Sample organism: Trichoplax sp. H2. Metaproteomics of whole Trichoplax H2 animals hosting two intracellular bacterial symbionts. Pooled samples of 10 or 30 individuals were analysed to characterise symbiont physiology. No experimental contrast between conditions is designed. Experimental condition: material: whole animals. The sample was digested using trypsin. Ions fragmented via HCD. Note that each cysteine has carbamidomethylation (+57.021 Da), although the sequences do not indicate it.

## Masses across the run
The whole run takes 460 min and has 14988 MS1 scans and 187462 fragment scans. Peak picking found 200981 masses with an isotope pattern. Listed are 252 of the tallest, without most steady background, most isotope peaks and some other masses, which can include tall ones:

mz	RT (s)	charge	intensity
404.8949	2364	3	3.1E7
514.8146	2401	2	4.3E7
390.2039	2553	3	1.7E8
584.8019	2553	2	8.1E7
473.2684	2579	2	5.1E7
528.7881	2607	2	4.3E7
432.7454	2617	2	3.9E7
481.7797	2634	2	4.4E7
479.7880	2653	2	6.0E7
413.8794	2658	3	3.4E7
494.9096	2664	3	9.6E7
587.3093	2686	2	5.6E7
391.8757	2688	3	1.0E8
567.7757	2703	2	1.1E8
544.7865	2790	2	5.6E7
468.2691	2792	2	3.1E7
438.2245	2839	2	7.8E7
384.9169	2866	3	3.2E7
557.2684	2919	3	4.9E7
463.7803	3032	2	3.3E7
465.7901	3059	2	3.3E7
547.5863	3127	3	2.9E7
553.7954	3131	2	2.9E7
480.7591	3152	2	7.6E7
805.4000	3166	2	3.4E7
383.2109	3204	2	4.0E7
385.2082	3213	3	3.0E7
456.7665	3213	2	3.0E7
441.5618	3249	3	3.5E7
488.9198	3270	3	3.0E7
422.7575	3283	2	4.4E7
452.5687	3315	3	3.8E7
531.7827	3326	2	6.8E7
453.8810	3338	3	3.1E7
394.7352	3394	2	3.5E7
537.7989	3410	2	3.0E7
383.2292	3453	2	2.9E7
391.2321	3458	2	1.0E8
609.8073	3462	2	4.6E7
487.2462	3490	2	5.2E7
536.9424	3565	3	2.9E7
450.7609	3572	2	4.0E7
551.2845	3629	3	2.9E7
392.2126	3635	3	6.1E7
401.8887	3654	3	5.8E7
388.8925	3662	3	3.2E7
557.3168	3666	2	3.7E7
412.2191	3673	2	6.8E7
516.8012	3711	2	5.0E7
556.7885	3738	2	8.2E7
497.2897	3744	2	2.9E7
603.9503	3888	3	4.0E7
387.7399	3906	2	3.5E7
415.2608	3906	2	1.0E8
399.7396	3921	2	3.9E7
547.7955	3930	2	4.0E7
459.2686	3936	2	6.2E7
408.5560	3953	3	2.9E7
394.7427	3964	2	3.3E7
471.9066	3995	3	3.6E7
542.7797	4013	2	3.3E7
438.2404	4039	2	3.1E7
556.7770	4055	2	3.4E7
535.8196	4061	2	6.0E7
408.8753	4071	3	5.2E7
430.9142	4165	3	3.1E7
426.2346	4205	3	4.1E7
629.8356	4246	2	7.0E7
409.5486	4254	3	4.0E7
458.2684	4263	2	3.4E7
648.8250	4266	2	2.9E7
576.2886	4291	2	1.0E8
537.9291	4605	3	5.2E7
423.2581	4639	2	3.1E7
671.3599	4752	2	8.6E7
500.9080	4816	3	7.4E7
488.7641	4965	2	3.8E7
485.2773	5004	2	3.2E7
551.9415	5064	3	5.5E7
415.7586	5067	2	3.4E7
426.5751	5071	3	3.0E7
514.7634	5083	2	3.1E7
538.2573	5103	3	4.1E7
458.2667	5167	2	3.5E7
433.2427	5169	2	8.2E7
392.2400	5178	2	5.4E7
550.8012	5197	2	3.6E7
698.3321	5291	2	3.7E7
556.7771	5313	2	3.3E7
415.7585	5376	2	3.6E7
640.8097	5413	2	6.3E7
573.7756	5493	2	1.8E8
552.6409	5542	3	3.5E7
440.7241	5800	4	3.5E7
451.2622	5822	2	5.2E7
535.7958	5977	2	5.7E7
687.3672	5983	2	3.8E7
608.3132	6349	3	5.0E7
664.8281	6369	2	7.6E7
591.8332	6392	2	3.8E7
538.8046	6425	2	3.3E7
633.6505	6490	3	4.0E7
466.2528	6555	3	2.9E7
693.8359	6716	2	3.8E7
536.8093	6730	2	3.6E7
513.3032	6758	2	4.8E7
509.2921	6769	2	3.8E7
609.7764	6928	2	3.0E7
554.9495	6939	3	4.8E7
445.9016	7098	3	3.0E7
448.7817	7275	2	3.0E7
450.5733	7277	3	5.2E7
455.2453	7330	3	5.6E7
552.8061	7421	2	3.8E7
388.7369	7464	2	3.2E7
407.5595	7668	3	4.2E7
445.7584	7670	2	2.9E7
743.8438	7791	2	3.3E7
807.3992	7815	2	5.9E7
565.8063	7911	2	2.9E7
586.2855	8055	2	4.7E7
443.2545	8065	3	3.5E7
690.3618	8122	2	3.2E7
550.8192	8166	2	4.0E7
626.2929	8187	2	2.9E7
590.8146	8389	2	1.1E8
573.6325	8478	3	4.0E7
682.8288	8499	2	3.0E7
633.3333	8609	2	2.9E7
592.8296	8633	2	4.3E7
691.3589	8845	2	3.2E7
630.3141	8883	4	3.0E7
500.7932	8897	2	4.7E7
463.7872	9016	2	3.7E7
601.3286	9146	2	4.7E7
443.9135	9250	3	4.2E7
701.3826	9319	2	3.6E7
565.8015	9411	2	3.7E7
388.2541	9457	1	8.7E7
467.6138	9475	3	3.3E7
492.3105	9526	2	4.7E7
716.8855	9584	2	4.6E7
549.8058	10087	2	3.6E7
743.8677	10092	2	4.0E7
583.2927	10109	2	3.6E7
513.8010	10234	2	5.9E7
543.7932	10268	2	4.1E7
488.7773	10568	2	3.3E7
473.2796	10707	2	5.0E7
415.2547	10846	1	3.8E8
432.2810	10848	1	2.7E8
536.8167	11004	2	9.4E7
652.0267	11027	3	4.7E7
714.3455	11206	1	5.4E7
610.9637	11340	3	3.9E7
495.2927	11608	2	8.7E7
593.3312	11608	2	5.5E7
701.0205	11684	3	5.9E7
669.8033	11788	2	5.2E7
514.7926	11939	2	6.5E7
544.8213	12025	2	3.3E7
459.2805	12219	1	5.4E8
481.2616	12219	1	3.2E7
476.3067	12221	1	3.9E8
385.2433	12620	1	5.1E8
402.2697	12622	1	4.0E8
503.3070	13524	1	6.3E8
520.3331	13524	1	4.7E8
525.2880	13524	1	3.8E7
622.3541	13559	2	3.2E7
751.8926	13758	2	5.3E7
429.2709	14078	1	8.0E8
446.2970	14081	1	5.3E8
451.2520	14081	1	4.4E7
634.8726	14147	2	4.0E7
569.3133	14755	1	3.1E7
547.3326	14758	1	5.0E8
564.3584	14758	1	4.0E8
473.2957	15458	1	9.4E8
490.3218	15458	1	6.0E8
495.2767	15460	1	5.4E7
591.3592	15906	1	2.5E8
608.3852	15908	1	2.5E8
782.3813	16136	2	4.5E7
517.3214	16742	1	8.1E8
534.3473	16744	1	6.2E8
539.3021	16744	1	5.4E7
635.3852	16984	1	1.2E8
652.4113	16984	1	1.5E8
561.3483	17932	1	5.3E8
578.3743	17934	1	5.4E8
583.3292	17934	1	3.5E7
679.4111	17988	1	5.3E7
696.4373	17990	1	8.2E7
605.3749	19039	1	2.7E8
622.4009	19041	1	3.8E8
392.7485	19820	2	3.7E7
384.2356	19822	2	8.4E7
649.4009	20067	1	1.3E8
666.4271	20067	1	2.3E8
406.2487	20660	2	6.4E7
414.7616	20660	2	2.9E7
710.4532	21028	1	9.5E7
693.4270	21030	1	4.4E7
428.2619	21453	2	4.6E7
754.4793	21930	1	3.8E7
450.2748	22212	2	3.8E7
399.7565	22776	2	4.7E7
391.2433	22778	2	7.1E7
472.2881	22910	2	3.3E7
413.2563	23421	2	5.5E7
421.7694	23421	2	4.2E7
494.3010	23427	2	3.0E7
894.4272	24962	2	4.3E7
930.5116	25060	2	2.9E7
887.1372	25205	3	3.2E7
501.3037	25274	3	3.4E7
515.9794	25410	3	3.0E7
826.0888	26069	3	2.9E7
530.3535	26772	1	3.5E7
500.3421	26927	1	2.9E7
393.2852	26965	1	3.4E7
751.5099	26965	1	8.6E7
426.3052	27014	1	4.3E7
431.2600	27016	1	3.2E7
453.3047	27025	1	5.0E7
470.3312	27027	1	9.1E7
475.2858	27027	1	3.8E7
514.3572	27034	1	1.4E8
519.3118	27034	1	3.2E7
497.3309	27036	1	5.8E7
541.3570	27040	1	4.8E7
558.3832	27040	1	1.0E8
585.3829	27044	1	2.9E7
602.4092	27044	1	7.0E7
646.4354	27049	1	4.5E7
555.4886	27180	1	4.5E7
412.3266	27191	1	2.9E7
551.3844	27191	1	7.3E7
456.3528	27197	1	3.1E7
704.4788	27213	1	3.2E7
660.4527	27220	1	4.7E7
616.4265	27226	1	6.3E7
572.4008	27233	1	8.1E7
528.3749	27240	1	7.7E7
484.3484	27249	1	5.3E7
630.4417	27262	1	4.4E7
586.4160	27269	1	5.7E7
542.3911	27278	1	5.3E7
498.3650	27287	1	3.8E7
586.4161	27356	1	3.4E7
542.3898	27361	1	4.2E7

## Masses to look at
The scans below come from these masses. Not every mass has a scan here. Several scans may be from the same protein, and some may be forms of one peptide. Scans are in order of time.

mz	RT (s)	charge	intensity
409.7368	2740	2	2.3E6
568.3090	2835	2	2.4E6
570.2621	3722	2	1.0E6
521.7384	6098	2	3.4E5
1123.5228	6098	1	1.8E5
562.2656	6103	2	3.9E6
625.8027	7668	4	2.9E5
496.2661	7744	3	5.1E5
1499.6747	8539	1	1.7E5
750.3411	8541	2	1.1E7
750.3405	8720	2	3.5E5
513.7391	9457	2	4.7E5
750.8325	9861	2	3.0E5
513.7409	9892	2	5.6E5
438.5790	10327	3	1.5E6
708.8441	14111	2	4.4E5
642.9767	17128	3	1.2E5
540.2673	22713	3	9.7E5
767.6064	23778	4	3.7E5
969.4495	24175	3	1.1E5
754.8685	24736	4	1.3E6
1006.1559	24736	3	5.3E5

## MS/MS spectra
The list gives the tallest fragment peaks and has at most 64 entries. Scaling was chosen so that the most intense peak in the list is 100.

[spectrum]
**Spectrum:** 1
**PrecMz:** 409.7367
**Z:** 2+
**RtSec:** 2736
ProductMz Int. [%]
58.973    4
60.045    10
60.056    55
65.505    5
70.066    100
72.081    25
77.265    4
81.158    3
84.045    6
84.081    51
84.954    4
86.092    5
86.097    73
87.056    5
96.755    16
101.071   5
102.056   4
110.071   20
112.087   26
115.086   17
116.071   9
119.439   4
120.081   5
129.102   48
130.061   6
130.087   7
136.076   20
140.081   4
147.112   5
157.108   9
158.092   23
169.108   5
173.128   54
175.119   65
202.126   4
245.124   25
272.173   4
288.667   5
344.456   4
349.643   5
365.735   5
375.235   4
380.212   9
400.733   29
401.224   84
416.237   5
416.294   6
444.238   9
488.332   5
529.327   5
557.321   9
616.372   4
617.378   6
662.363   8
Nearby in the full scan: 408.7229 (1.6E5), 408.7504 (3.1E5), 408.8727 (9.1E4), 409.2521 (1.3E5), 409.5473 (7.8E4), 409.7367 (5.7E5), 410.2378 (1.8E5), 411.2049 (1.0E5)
Rank 1: no peptide assigned

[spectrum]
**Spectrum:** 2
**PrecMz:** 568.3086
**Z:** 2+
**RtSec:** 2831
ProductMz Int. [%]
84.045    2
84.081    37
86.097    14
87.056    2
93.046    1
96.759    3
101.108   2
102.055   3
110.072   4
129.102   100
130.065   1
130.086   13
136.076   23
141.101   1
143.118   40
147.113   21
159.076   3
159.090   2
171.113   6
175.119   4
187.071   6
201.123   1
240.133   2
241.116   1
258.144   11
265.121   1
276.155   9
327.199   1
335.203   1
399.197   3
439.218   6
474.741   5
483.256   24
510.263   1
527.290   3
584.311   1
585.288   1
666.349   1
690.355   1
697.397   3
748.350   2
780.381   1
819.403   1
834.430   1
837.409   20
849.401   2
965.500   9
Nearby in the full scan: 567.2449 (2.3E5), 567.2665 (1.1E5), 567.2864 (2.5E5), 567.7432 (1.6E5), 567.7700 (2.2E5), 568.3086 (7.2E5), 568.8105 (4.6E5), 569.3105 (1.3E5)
Rank 1: GIKGNNLYEK - 0.99
Source protein: P-type domain-containing protein (TRIADDRAFT_25103, B3RWC4, Trichoplax adhaerens)
Labelled peaks:
84.045  immonium E-H2O
84.081  immonium K-NH3
86.097  immonium L/I
87.056  immonium N
101.108  immonium K
102.055  immonium E
129.102  y1-H2O
130.086  y1-NH3
136.076  immonium Y
143.118  a2
147.113  y1
171.113  b2
258.144  y2-H2O
276.155  y2
399.197  int. GNNL
439.218  y3
474.741  y8-NH3++
483.256  y8++
584.311  b6
666.349  y5
697.397  b7
780.381  y6
819.403  y7-H2O
837.409  y7
965.500  y8

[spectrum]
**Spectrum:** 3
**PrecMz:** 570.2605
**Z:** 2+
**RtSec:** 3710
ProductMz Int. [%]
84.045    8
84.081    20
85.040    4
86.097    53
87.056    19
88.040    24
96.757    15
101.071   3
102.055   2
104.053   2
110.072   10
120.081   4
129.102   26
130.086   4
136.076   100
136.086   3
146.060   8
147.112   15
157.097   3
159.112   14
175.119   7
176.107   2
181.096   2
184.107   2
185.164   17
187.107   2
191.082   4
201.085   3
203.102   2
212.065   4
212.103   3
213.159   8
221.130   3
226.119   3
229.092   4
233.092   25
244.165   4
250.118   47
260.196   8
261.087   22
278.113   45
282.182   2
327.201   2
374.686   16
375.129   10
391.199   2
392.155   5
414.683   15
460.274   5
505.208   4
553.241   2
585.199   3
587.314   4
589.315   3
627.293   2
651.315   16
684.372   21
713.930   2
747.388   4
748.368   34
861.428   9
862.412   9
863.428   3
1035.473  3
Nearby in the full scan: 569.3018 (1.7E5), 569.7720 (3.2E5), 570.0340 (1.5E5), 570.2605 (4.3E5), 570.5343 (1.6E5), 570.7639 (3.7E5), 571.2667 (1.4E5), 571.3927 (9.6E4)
Rank 1: YNNPPYM(+15.99)PK - 0.99
Source protein: P-type domain-containing protein (TRIADDRAFT_25103, B3RWC4, Trichoplax adhaerens)
Labelled peaks:
84.081  immonium K-NH3
87.056  immonium N
104.053  immonium M
129.102  y1-H2O
130.086  y1-NH3
136.076  immonium Y
147.112  y1
184.107  int. NP-CO
212.103  int. NP
229.092  int. NN
244.165  y2
250.118  a2
261.087  b2-NH3
278.113  b2
327.201  y3-CH4SO
374.686  y6++
375.129  b3-NH3
391.199  y3
392.155  b3
505.208  int. PPYM(+15.99)
587.314  y5-CH4SO
651.315  y5
684.372  y6-CH4SO
748.368  y6
862.412  y7

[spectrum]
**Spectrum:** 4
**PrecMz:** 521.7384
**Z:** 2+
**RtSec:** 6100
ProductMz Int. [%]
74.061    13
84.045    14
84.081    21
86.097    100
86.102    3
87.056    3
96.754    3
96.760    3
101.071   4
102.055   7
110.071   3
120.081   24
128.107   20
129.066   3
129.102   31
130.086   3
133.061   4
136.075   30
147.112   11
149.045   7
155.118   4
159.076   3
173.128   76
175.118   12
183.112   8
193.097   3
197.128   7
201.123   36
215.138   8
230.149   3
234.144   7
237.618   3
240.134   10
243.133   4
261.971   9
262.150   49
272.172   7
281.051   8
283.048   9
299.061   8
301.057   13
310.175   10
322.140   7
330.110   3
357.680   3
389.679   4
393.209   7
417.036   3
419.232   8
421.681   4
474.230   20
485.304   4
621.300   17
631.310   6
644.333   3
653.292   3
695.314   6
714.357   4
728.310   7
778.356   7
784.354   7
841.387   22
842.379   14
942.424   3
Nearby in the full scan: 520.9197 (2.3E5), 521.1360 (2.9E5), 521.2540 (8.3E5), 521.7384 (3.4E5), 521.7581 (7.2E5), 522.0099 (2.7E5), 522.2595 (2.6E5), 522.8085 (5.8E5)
Rank 1: SLM(+15.99)M(+15.99)EFPR - 0.99
Source protein: P-type domain-containing protein (TRIADDRAFT_25103, B3RWC4, Trichoplax adhaerens)
Labelled peaks:
84.045  immonium E-H2O
86.097  immonium L/I
102.055  immonium E
120.081  immonium F
173.128  a2
175.118  y1
183.112  b2-H2O
201.123  b2
272.172  y2
389.679  y6-CH4SO++
419.232  y3
421.681  y6++
695.314  y5
778.356  y6-CH4SO
Apparently also in the isolation window: VTGYFPDSR (2+), giving y2 262.150, y4 474.230, y5 621.300, y7 841.387, y8 942.424

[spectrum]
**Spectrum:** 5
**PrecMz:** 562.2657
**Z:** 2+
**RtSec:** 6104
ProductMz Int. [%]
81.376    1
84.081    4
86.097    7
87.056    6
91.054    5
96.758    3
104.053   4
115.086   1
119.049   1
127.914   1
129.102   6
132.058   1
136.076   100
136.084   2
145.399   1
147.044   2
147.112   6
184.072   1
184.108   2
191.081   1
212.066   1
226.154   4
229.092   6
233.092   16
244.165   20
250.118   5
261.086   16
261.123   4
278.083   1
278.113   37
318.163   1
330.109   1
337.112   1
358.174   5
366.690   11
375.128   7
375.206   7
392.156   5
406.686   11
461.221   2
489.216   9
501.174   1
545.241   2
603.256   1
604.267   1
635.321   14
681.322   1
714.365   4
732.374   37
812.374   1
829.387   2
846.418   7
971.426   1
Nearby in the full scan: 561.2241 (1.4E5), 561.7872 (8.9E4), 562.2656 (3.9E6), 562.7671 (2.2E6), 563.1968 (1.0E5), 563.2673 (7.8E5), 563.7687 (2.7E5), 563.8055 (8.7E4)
Relative to scan 3, the neutral mass is about 15.99 Da lighter. Shared peaks include that scan's b2, b3, y1 and y2. Moved by the same mass, divided by the ion's charge: scan 3's y3 to 375.206, y5 to 635.321, y6 to 732.374, y6++ to 366.690, y7 to 846.418.
Rank 1: YNNPPYMPK - 0.99
Source protein: P-type domain-containing protein (TRIADDRAFT_25103, B3RWC4, Trichoplax adhaerens)
Labelled peaks:
84.081  immonium K-NH3
87.056  immonium N
104.053  immonium M
129.102  y1-H2O
136.076  immonium Y
147.112  y1
226.154  y2-H2O
229.092  int. NN
244.165  y2
250.118  a2
261.086  b2-NH3
261.123  y4-NH3++
278.113  b2
318.163  y5++
358.174  y3-NH3
366.690  y6++
375.128  b3-NH3
375.206  y3
392.156  b3
489.216  int. PPYM
635.321  y5
732.374  y6
829.387  y7-NH3
846.418  y7

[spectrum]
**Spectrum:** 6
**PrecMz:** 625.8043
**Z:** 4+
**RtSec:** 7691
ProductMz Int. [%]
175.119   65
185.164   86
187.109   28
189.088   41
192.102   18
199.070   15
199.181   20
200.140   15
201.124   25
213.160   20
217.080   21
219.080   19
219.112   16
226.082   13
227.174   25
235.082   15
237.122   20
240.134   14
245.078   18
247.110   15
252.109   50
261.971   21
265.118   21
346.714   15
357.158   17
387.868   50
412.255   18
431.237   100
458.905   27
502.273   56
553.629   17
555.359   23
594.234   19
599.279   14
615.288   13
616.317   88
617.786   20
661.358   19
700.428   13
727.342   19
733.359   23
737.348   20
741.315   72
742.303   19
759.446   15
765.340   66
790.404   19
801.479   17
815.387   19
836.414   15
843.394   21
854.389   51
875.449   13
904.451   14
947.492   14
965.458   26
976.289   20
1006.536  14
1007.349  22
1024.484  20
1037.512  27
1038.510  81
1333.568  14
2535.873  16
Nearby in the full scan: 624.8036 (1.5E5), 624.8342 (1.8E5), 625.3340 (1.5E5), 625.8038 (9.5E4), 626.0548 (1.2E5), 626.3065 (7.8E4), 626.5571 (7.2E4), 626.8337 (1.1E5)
Rank 1: NHNGNGFLPQHPPAFGAQNAANAR - 0.90
Source protein: P-type domain-containing protein (TRIADDRAFT_25103, B3RWC4, Trichoplax adhaerens)
Labelled peaks:
175.119  y1
235.082  b2-NH3
252.109  b2
431.237  y4
502.273  y5
594.234  b6
616.317  y6
727.342  y7-NH3
741.315  b7
815.387  y16-NH3++
843.394  b16++
854.389  b8

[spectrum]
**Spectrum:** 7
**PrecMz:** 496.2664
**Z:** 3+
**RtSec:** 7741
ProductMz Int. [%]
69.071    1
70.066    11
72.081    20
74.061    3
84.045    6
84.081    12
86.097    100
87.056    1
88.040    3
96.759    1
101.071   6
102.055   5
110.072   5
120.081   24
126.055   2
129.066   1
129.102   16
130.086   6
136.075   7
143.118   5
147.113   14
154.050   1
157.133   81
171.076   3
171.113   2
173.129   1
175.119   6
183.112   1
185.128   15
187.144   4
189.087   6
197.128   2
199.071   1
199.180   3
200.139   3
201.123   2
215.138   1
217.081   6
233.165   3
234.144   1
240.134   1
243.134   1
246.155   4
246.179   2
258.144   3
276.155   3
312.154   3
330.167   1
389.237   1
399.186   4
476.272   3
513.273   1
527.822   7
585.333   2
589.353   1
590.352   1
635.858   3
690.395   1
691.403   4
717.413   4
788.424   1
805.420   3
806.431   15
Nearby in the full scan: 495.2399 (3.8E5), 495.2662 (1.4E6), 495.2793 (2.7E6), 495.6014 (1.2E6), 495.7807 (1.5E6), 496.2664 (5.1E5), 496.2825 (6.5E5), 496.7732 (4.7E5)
Rank 1: SETDTRIPLVEAR - 0.90
Source protein: Queuosine 5'-phosphate N-glycosylase/hydrolase (TRIADDRAFT_29087, B3S4Q8, Trichoplax adhaerens)
Labelled peaks:
70.066  immonium P
72.081  immonium V
74.061  immonium T
84.045  immonium E-H2O
86.097  immonium L/I
88.040  immonium D
102.055  immonium E
175.119  y1
189.087  a2
199.071  b2-H2O
217.081  b2
246.155  y2
527.822  y9++
585.333  y10++
635.858  y11++

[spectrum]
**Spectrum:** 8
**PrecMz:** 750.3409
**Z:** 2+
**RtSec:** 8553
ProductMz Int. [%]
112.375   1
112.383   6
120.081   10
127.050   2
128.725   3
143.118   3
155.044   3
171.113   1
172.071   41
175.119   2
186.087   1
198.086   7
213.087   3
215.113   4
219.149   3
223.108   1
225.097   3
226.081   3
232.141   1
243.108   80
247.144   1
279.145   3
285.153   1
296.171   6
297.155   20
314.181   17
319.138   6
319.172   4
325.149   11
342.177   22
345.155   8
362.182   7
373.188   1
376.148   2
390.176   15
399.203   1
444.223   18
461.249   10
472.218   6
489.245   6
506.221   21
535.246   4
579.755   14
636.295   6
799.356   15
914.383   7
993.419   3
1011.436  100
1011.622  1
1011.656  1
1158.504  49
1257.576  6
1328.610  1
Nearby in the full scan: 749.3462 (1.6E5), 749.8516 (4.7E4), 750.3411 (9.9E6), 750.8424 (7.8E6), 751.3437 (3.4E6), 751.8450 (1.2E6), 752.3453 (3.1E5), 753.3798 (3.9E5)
Rank 1: GNAVFPDYTSESGR - 0.99
Source protein: P-type domain-containing protein (TRIADDRAFT_25103, B3RWC4, Trichoplax adhaerens)
Labelled peaks:
120.081  immonium F
143.118  int. AV-CO
155.044  b2-NH3
171.113  int. AV
172.071  b2
175.119  y1
186.087  int. NA
213.087  int. PD
215.113  a3
219.149  int. VF-CO
225.097  b3-H2O
226.081  b3-NH3
232.141  y2
243.108  b3
247.144  int. VF
285.153  int. NAV
314.181  a4
319.172  y3
325.149  b4-NH3
342.177  b4
376.148  int. PDY
461.249  a5
472.218  b5-NH3
489.245  b5
506.221  y9++
535.246  y5
579.755  y10++
636.295  y6
799.356  y7
914.383  y8
993.419  y9-H2O
1011.436  y9
1158.504  y10
1257.576  y11
1328.610  y12

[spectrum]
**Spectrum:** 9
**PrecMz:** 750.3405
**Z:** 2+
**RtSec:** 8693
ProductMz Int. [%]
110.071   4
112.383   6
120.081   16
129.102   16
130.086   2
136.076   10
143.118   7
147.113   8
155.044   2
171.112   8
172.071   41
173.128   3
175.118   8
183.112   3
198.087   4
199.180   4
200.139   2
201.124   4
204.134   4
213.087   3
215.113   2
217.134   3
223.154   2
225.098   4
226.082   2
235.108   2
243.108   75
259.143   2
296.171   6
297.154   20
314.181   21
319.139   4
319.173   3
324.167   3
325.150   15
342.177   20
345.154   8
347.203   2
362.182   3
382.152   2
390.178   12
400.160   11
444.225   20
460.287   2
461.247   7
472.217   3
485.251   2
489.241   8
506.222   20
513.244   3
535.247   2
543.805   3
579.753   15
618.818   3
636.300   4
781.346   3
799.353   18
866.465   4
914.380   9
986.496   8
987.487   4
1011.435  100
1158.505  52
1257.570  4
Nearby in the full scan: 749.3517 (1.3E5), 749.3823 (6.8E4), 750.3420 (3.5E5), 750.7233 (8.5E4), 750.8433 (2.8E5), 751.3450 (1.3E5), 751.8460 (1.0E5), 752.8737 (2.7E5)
Same precursor as scan 8, but 2 min later. Shared peaks include scan 8's y6, y7, y8, y9, y9++, y10, y10++ and y11.
Rank 1: GNAVFPDYTSESGR - 0.99
Source protein: P-type domain-containing protein (TRIADDRAFT_25103, B3RWC4, Trichoplax adhaerens)
Labelled peaks:
120.081  immonium F
136.076  immonium Y
143.118  int. AV-CO
155.044  b2-NH3
171.112  int. AV
172.071  b2
175.118  y1
213.087  int. PD
215.113  a3
225.098  b3-H2O
226.082  b3-NH3
243.108  b3
314.181  a4
319.173  y3
324.167  b4-H2O
325.150  b4-NH3
342.177  b4
461.247  a5
472.217  b5-NH3
489.241  b5
506.222  y9++
535.247  y5
579.753  y10++
636.300  y6
781.346  y7-H2O
799.353  y7
914.380  y8
1011.435  y9
1158.505  y10
1257.570  y11

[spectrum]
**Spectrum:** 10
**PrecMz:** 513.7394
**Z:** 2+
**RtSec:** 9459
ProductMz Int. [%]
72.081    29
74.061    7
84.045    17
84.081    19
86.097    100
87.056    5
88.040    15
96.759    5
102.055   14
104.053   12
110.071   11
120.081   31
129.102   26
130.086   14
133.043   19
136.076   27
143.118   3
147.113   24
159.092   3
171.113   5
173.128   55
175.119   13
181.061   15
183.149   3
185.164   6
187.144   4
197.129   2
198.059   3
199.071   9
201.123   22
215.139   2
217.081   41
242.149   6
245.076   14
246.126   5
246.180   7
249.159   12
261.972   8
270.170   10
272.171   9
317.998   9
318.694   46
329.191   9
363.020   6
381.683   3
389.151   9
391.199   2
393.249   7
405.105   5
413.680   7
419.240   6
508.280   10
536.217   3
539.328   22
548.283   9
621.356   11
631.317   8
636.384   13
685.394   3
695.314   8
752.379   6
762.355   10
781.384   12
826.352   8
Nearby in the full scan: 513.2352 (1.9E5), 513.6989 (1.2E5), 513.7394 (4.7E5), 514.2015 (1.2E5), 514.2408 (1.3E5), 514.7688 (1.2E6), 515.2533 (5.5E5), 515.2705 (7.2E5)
Relative to scan 4, the neutral mass is about 16.00 Da lighter. Recurring here: scan 4's b2, y1, y2, y3 and y5. Shifted by that mass, divided by the ion's charge: that scan's y6++ to 413.680.
Rank 1: SLMM(+15.99)EFPR - 0.98
Source protein: P-type domain-containing protein (TRIADDRAFT_25103, B3RWC4, Trichoplax adhaerens)
Labelled peaks:
84.045  immonium E-H2O
86.097  immonium L/I
102.055  immonium E
104.053  immonium M
120.081  immonium F
173.128  a2
175.119  y1
201.123  b2
272.171  y2
381.683  y6-CH4SO++
413.680  y6++
419.240  y3
548.283  y4
631.317  y5-CH4SO
695.314  y5
762.355  y6-CH4SO
826.352  y6

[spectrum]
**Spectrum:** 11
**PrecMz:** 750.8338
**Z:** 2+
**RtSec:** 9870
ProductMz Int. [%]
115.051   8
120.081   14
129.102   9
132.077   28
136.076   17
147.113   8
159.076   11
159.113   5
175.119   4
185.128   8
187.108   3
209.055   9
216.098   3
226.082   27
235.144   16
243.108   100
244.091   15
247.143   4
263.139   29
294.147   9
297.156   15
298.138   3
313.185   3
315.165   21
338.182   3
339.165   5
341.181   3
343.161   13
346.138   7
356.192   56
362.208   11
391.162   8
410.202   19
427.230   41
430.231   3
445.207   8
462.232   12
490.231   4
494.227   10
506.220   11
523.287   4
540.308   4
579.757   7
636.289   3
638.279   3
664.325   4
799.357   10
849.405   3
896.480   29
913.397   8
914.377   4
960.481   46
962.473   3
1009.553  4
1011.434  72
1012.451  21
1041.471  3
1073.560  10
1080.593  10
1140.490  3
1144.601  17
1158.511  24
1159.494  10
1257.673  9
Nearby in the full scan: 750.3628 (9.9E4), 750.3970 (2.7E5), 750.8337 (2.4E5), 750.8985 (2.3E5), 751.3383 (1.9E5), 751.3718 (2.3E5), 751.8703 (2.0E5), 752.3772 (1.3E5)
Relative to scan 8, this peptide measures about 0.99 Da heavier. The peaks in common include that scan's y1, y6, y7, y8, y9, y9++, y10 and y10++. Moved by the same mass: scan 8's b3 to 244.091, b4 to 343.161, b5 to 490.231.
Rank 1: GN(+0.98)AVFPDYTSESGR - 0.98
Source protein: P-type domain-containing protein (TRIADDRAFT_25103, B3RWC4, Trichoplax adhaerens)
Labelled peaks:
120.081  immonium F
136.076  immonium Y
175.119  y1
216.098  a3
226.082  b3-H2O
244.091  b3
315.165  a4
343.161  b4
462.232  a5
490.231  b5
506.220  y9++
579.757  y10++
636.289  y6
799.357  y7
914.377  y8
1011.434  y9
1140.490  y10-H2O
1158.511  y10

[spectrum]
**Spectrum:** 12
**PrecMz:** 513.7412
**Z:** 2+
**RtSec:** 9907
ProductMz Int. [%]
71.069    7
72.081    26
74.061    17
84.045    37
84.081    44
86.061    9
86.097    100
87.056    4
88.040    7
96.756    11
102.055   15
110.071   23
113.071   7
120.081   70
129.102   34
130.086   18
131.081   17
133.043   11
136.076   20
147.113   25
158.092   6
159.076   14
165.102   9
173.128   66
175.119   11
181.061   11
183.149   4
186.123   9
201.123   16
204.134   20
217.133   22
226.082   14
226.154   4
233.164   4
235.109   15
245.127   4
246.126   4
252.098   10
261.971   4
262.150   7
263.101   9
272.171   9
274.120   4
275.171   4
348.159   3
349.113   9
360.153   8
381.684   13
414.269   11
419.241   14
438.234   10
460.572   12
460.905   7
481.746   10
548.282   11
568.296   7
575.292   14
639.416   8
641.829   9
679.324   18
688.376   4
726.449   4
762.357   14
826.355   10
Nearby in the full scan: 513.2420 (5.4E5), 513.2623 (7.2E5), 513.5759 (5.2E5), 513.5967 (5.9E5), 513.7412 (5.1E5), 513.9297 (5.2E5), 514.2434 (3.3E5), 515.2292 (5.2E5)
The same precursor as scan 10, but 7 min later. A modification may sit on another residue here, which would move the fragments between the two sites. Recurring here: that scan's b2, y1, y2, y3, y4 and y6.
Rank 1: SLM(+15.99)MEFPR - 0.99
Source protein: P-type domain-containing protein (TRIADDRAFT_25103, B3RWC4, Trichoplax adhaerens)
Labelled peaks:
84.045  immonium E-H2O
86.097  immonium L/I
102.055  immonium E
120.081  immonium F
158.092  y1-NH3
173.128  a2
175.119  y1
201.123  b2
272.171  y2
348.159  b3
419.241  y3
548.282  y4
679.324  y5
762.357  y6-CH4SO
826.355  y6

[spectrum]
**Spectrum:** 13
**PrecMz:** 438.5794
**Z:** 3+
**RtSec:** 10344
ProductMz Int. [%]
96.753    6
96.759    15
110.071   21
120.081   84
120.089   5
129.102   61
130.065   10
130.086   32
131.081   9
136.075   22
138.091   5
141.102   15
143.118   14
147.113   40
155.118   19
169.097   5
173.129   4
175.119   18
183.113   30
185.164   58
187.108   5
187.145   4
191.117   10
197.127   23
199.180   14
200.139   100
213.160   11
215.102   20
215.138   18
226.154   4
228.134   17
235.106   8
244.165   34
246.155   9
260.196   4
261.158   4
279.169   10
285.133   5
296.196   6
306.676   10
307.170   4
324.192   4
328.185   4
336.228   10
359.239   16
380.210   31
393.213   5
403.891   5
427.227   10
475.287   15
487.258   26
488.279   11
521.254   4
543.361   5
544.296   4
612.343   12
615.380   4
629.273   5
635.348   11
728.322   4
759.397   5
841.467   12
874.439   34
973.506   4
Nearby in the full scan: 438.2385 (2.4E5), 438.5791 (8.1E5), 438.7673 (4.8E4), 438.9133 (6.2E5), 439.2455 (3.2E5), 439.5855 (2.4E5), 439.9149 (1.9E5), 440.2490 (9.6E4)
Rank 1: NLIVDFHNTIK - 0.99
Source protein: P-type domain-containing protein (TRIADDRAFT_25103, B3RWC4, Trichoplax adhaerens)
Labelled peaks:
110.071  immonium H
120.081  immonium F
129.102  y1-H2O
130.086  y1-NH3
147.113  y1
185.164  int. IV-CO
187.108  int. VD-CO
187.145  int. TI-CO
197.127  int. TI-H2O
200.139  a2
213.160  int. IV
215.102  int. VD
215.138  int. TI
228.134  b2
260.196  y2
285.133  int. FH
306.676  y5++
324.192  b3-NH3
328.185  int. IVD
380.210  y6++
475.287  y4
487.258  y8++
612.343  y5
874.439  y7
973.506  y8

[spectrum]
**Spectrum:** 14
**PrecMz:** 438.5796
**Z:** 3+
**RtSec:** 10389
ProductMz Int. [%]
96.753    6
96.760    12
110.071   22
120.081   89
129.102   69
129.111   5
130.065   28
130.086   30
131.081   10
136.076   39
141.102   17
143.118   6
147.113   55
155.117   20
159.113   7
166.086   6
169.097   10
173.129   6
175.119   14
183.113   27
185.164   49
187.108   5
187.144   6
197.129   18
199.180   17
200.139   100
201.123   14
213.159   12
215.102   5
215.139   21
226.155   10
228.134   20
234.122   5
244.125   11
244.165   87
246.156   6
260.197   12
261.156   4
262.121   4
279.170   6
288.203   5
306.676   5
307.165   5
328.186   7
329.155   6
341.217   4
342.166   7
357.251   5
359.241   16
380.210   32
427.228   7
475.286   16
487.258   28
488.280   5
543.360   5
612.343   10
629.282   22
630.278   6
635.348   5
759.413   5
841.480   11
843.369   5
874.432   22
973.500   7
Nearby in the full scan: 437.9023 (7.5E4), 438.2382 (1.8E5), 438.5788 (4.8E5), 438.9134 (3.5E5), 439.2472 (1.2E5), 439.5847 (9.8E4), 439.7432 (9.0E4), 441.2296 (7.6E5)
The same precursor as scan 13. The peaks in common include scan 13's y2, y4, y5, y5++, y6++, y7, y8 and y8++.
Rank 1: NLIVDFHNTIK - 0.99
Source protein: P-type domain-containing protein (TRIADDRAFT_25103, B3RWC4, Trichoplax adhaerens)
Labelled peaks:
110.071  immonium H
120.081  immonium F
129.102  y1-H2O
130.086  y1-NH3
147.113  y1
185.164  int. IV-CO
187.108  int. VD-CO
187.144  int. TI-CO
197.129  int. TI-H2O
200.139  a2
213.159  int. IV
215.102  int. VD
215.139  int. TI
228.134  b2
260.197  y2
306.676  y5++
328.186  int. IVD
341.217  b3
380.210  y6++
475.286  y4
487.258  y8++
612.343  y5
759.413  y6
874.432  y7
973.500  y8

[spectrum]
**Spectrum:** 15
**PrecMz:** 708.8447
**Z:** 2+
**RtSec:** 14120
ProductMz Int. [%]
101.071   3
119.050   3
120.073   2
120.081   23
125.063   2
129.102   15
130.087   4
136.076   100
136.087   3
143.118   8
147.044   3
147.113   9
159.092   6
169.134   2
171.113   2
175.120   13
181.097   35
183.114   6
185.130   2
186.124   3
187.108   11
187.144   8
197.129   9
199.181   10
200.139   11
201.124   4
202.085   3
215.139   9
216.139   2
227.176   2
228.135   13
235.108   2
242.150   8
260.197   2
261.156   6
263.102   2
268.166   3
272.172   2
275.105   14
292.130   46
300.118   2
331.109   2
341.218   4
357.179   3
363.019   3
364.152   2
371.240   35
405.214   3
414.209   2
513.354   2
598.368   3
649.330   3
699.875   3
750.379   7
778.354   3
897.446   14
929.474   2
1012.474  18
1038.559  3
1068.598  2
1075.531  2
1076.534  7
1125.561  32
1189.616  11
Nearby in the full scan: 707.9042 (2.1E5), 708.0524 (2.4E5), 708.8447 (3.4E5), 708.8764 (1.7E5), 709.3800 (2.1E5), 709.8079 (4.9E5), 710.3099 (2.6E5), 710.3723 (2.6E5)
Rank 1: YQLDFTYDPVR - 0.99
Source protein: P-type domain-containing protein (TRIADDRAFT_25103, B3RWC4, Trichoplax adhaerens)
Labelled peaks:
101.071  immonium Q
120.081  immonium F
136.076  immonium Y
169.134  int. PV-CO
175.120  y1
197.129  int. PV
235.108  int. DF-CO
242.150  int. QL
263.102  int. DF
275.105  b2-NH3
292.130  b2
357.179  int. QLD
364.152  int. DFT
371.240  y3
405.214  b3
649.330  y5
750.379  y6
897.446  y7
1012.474  y8
1125.561  y9

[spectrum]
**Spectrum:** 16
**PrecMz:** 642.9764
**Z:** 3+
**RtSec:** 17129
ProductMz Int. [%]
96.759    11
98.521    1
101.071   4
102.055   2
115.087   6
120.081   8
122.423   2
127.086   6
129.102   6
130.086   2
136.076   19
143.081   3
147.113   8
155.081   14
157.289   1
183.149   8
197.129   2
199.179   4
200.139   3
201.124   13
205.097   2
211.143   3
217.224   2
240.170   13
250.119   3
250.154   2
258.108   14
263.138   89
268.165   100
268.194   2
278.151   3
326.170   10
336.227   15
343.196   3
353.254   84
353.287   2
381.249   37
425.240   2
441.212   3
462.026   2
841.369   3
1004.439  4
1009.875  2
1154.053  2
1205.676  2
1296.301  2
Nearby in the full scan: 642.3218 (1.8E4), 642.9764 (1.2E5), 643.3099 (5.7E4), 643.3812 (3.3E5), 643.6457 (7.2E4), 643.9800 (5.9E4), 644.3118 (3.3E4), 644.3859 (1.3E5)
Rank 1: AADIPLDVQYGDLDYMK - 0.90
Source protein: P-type domain-containing protein (TRIADDRAFT_25103, B3RWC4, Trichoplax adhaerens)
Labelled peaks:
101.071  immonium Q
115.087  a2
129.102  y1-H2O
130.086  y1-NH3
136.076  immonium Y
143.081  b2
147.113  y1
258.108  b3
278.151  y2
441.212  y3
841.369  y7
1004.439  y8

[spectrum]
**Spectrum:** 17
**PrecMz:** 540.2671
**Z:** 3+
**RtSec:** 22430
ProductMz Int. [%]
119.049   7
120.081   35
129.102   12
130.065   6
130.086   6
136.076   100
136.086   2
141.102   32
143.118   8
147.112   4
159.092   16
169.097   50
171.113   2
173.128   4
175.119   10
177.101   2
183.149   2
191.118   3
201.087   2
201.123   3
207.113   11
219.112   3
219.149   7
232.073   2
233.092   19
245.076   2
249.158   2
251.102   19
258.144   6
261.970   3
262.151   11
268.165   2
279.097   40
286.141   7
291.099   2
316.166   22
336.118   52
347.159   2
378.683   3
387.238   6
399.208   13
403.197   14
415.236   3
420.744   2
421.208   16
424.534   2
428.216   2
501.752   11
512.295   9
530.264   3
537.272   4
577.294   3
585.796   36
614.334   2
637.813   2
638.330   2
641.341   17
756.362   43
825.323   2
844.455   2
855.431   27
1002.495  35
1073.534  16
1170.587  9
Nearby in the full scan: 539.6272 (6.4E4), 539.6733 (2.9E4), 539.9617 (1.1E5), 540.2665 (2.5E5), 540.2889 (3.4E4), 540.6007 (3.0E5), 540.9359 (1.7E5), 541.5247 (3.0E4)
Rank 1: YDGLPAFVDELHSR - 0.99
Source protein: P-type domain-containing protein (TRIADDRAFT_25103, B3RWC4, Trichoplax adhaerens)
Labelled peaks:
120.081  immonium F
136.076  immonium Y
141.102  int. PA-CO
143.118  int. GL-CO
169.097  int. PA
171.113  int. GL
175.119  y1
191.118  int. AF-CO
219.112  int. AF
245.076  int. DE
251.102  a2
262.151  y2
268.165  int. GLP
279.097  b2
286.141  int. DGL
316.166  int. PAF
336.118  b3
378.683  y6++
399.208  y3
415.236  int. PAFV
428.216  y7++
501.752  y8++
512.295  y4
530.264  int. PAFVD
537.272  y9++
585.796  y10++
641.341  y5
756.362  y6
855.431  y7
1002.495  y8
1073.534  y9
1170.587  y10

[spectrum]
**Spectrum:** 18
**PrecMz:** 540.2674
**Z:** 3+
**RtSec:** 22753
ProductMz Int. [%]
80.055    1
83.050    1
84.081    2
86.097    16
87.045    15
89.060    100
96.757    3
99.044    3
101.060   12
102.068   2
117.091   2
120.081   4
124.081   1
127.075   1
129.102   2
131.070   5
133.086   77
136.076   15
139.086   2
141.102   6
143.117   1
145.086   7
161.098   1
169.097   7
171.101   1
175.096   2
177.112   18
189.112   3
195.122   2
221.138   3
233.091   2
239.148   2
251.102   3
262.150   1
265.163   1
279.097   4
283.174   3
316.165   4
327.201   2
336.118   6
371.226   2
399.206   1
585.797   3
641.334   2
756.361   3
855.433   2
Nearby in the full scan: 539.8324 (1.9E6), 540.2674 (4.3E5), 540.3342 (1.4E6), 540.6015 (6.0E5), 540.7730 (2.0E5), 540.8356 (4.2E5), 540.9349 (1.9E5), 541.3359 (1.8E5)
The same precursor as scan 17, but 5 min later. The peaks in common include that scan's b2, b3, y2, y3, y5, y6, y7 and y10++.
Rank 1: YDGLPAFVDELHSR - 0.99
Source protein: P-type domain-containing protein (TRIADDRAFT_25103, B3RWC4, Trichoplax adhaerens)
Labelled peaks:
86.097  immonium L/I
120.081  immonium F
136.076  immonium Y
251.102  a2
262.150  y2
279.097  b2
336.118  b3
399.206  y3
585.797  y10++
641.334  y5
756.361  y6
855.433  y7

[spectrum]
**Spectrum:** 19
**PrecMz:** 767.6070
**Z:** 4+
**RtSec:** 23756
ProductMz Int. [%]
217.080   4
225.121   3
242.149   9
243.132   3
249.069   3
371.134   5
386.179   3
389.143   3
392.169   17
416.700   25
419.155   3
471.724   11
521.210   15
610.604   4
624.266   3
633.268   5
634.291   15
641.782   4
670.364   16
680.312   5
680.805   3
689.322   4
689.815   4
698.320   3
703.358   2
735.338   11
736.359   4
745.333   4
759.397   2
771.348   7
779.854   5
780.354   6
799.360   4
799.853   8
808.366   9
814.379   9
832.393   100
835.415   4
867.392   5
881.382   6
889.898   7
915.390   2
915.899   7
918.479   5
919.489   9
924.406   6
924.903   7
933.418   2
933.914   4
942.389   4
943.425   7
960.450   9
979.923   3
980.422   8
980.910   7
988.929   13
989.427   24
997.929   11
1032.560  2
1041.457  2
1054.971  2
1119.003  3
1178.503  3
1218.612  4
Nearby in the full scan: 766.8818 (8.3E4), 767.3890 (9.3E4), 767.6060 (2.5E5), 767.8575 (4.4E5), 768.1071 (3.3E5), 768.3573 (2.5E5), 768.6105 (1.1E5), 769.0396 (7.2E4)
Rank 1: QAWGTHYDVHSLYGYSEIQPTLEGCR - 0.99
Source protein: P-type domain-containing protein (TRIADDRAFT_25103, B3RWC4, Trichoplax adhaerens)
Labelled peaks:
217.080  int. SE
225.121  int. EI-H2O
242.149  int. IQ
243.132  int. EI
386.179  b3
392.169  y3
416.700  y7++
471.724  y8-H2O++
521.210  y4
633.268  b11-NH3++
634.291  y5
641.782  b11++
689.322  b12-H2O++
689.815  b12-NH3++
698.320  b12++
735.338  y6
771.348  b13-NH3++
779.854  b13++
780.354  b13++ iso1
799.360  b14-H2O++
799.853  b14-NH3++
808.366  b14++
814.379  y7-H2O
832.393  y7
881.382  b15-NH3++
889.898  b15++
924.406  b16-H2O++
924.903  b16-NH3++
933.418  b16++
933.914  b16++ iso1
943.425  y8-NH3
960.450  y8
988.929  b17-H2O++
989.427  b17-NH3++
997.929  b17++
1178.503  b10-NH3

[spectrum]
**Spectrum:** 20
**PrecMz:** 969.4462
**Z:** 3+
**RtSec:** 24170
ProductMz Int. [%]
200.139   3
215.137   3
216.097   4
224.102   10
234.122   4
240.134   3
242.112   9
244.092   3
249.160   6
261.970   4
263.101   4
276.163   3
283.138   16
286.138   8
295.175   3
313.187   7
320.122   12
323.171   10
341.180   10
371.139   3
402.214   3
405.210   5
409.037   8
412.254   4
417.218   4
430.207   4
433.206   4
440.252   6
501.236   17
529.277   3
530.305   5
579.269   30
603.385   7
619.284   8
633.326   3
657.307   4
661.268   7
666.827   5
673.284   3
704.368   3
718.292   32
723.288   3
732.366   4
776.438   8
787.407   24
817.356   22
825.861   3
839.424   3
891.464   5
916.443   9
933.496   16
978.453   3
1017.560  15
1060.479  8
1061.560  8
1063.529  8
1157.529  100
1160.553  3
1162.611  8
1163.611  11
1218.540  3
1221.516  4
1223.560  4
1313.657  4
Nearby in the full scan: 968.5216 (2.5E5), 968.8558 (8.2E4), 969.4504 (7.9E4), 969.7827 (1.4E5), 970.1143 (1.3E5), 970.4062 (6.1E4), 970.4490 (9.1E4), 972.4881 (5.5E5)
Rank 1: FDGLWIDMNEPANFVPGSVVGCPNDR - 0.99
Source protein: P-type domain-containing protein (TRIADDRAFT_25103, B3RWC4, Trichoplax adhaerens)
Labelled peaks:
216.097  int. NE-CO
224.102  int. PGS-H2O
242.112  int. PGS
244.092  int. NE
263.101  b2
283.138  int. PAN
286.138  int. DGL
320.122  b3
341.180  int. VPGS
405.210  a4
430.207  int. PANF
433.206  b4
501.236  y4
529.277  int. PANFV
579.269  y11++
619.284  b5
661.268  y5
704.368  a6
718.292  y6
732.366  b6
817.356  y7
1060.479  y10
1157.529  y11
1221.516  b10

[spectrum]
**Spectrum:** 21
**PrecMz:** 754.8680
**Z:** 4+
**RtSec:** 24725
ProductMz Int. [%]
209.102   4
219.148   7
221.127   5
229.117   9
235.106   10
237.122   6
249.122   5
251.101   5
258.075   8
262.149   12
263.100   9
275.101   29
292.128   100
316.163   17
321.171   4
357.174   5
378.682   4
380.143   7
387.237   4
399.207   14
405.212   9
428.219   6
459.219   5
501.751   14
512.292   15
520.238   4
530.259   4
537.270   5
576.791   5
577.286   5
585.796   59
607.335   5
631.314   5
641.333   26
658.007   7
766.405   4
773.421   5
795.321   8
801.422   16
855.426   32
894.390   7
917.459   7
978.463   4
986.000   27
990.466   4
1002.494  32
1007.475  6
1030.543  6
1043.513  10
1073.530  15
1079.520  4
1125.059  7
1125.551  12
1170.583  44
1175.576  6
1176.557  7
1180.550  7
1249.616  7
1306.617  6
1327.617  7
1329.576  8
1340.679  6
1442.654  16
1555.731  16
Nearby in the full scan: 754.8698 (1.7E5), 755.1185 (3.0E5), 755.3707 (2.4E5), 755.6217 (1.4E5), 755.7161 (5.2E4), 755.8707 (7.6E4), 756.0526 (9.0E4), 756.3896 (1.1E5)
Against scan 18, this peptide measures about 1397.66 Da heavier. Recurring here: scan 18's y2, y3, y5, y7 and y10++.
Rank 1: YQLDFTYDPVRYDGLPAFVDELHSR - 0.99
Source protein: P-type domain-containing protein (TRIADDRAFT_25103, B3RWC4, Trichoplax adhaerens)
Labelled peaks:
221.127  int. FT-CO
229.117  int. LD
235.106  int. DF-CO
249.122  int. FT
262.149  y2
263.100  int. DF
275.101  b2-NH3
292.128  b2
316.163  int. PAF
321.171  y5++
357.174  int. QLD
378.682  y6++
380.143  int. TYD
399.207  y3
405.212  b3
428.219  y7++
501.751  y8++
512.292  y4
520.238  b4
530.259  int. PAFVD
537.270  y9++
576.791  y10-H2O++
577.286  y10-NH3++
585.796  y10++
631.314  int. PVRYD
641.333  y5
855.426  y7
986.000  y17++
1002.494  y8
1043.513  y18++
1073.530  y9
1170.583  y10
1175.576  y20++
1306.617  y22++
1340.679  y12

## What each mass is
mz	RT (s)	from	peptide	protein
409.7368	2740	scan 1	not assigned	-
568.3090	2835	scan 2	GIKGNNLYEK	P-type domain-containing protein (B3RWC4)
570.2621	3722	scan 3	YNNPPYM(+15.99)PK	P-type domain-containing protein (B3RWC4)
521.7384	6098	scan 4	SLM(+15.99)M(+15.99)EFPR	P-type domain-containing protein (B3RWC4)
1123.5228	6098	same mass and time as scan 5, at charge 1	YNNPPYMPK	P-type domain-containing protein (B3RWC4)
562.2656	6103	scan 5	YNNPPYMPK	P-type domain-containing protein (B3RWC4)
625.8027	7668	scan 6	NHNGNGFLPQHPPAFGAQNAANAR	P-type domain-containing protein (B3RWC4)
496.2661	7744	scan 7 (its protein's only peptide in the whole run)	SETDTRIPLVEAR	Queuosine 5'-phosphate N-glycosylase/hydrolase (B3S4Q8) (rests on one peptide)
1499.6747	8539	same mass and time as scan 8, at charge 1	GNAVFPDYTSESGR	P-type domain-containing protein (B3RWC4)
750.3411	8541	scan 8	GNAVFPDYTSESGR	P-type domain-containing protein (B3RWC4)
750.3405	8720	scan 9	GNAVFPDYTSESGR	P-type domain-containing protein (B3RWC4)
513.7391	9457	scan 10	SLMM(+15.99)EFPR	P-type domain-containing protein (B3RWC4)
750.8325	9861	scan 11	GN(+0.98)AVFPDYTSESGR	P-type domain-containing protein (B3RWC4)
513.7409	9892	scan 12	SLM(+15.99)MEFPR	P-type domain-containing protein (B3RWC4)
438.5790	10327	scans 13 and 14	NLIVDFHNTIK	P-type domain-containing protein (B3RWC4)
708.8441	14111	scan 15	YQLDFTYDPVR	P-type domain-containing protein (B3RWC4)
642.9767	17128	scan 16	AADIPLDVQYGDLDYMK	P-type domain-containing protein (B3RWC4)
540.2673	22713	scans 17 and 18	YDGLPAFVDELHSR	P-type domain-containing protein (B3RWC4)
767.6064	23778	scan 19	QAWGTHYDVHSLYGYSEIQPTLEGCR	P-type domain-containing protein (B3RWC4)
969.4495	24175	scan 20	FDGLWIDMNEPANFVPGSVVGCPNDR	P-type domain-containing protein (B3RWC4)
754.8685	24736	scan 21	YQLDFTYDPVRYDGLPAFVDELHSR	P-type domain-containing protein (B3RWC4)
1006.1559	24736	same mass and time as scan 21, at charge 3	YQLDFTYDPVRYDGLPAFVDELHSR	P-type domain-containing protein (B3RWC4)

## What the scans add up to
- Scans 2, 3, 4, 5, 6, 8, 9, 10, 11, 12, 13, 14, 15, 16, 17, 18, 19, 20 and 21: 12 peptides of P-type domain-containing protein (TRIADDRAFT_25103, B3RWC4, Trichoplax adhaerens). These scans cover residues 1259-1300, 1351-1364, 1369-1424, 1432-1457, 1542-1565 and 1595-1602 of its 1730 residues.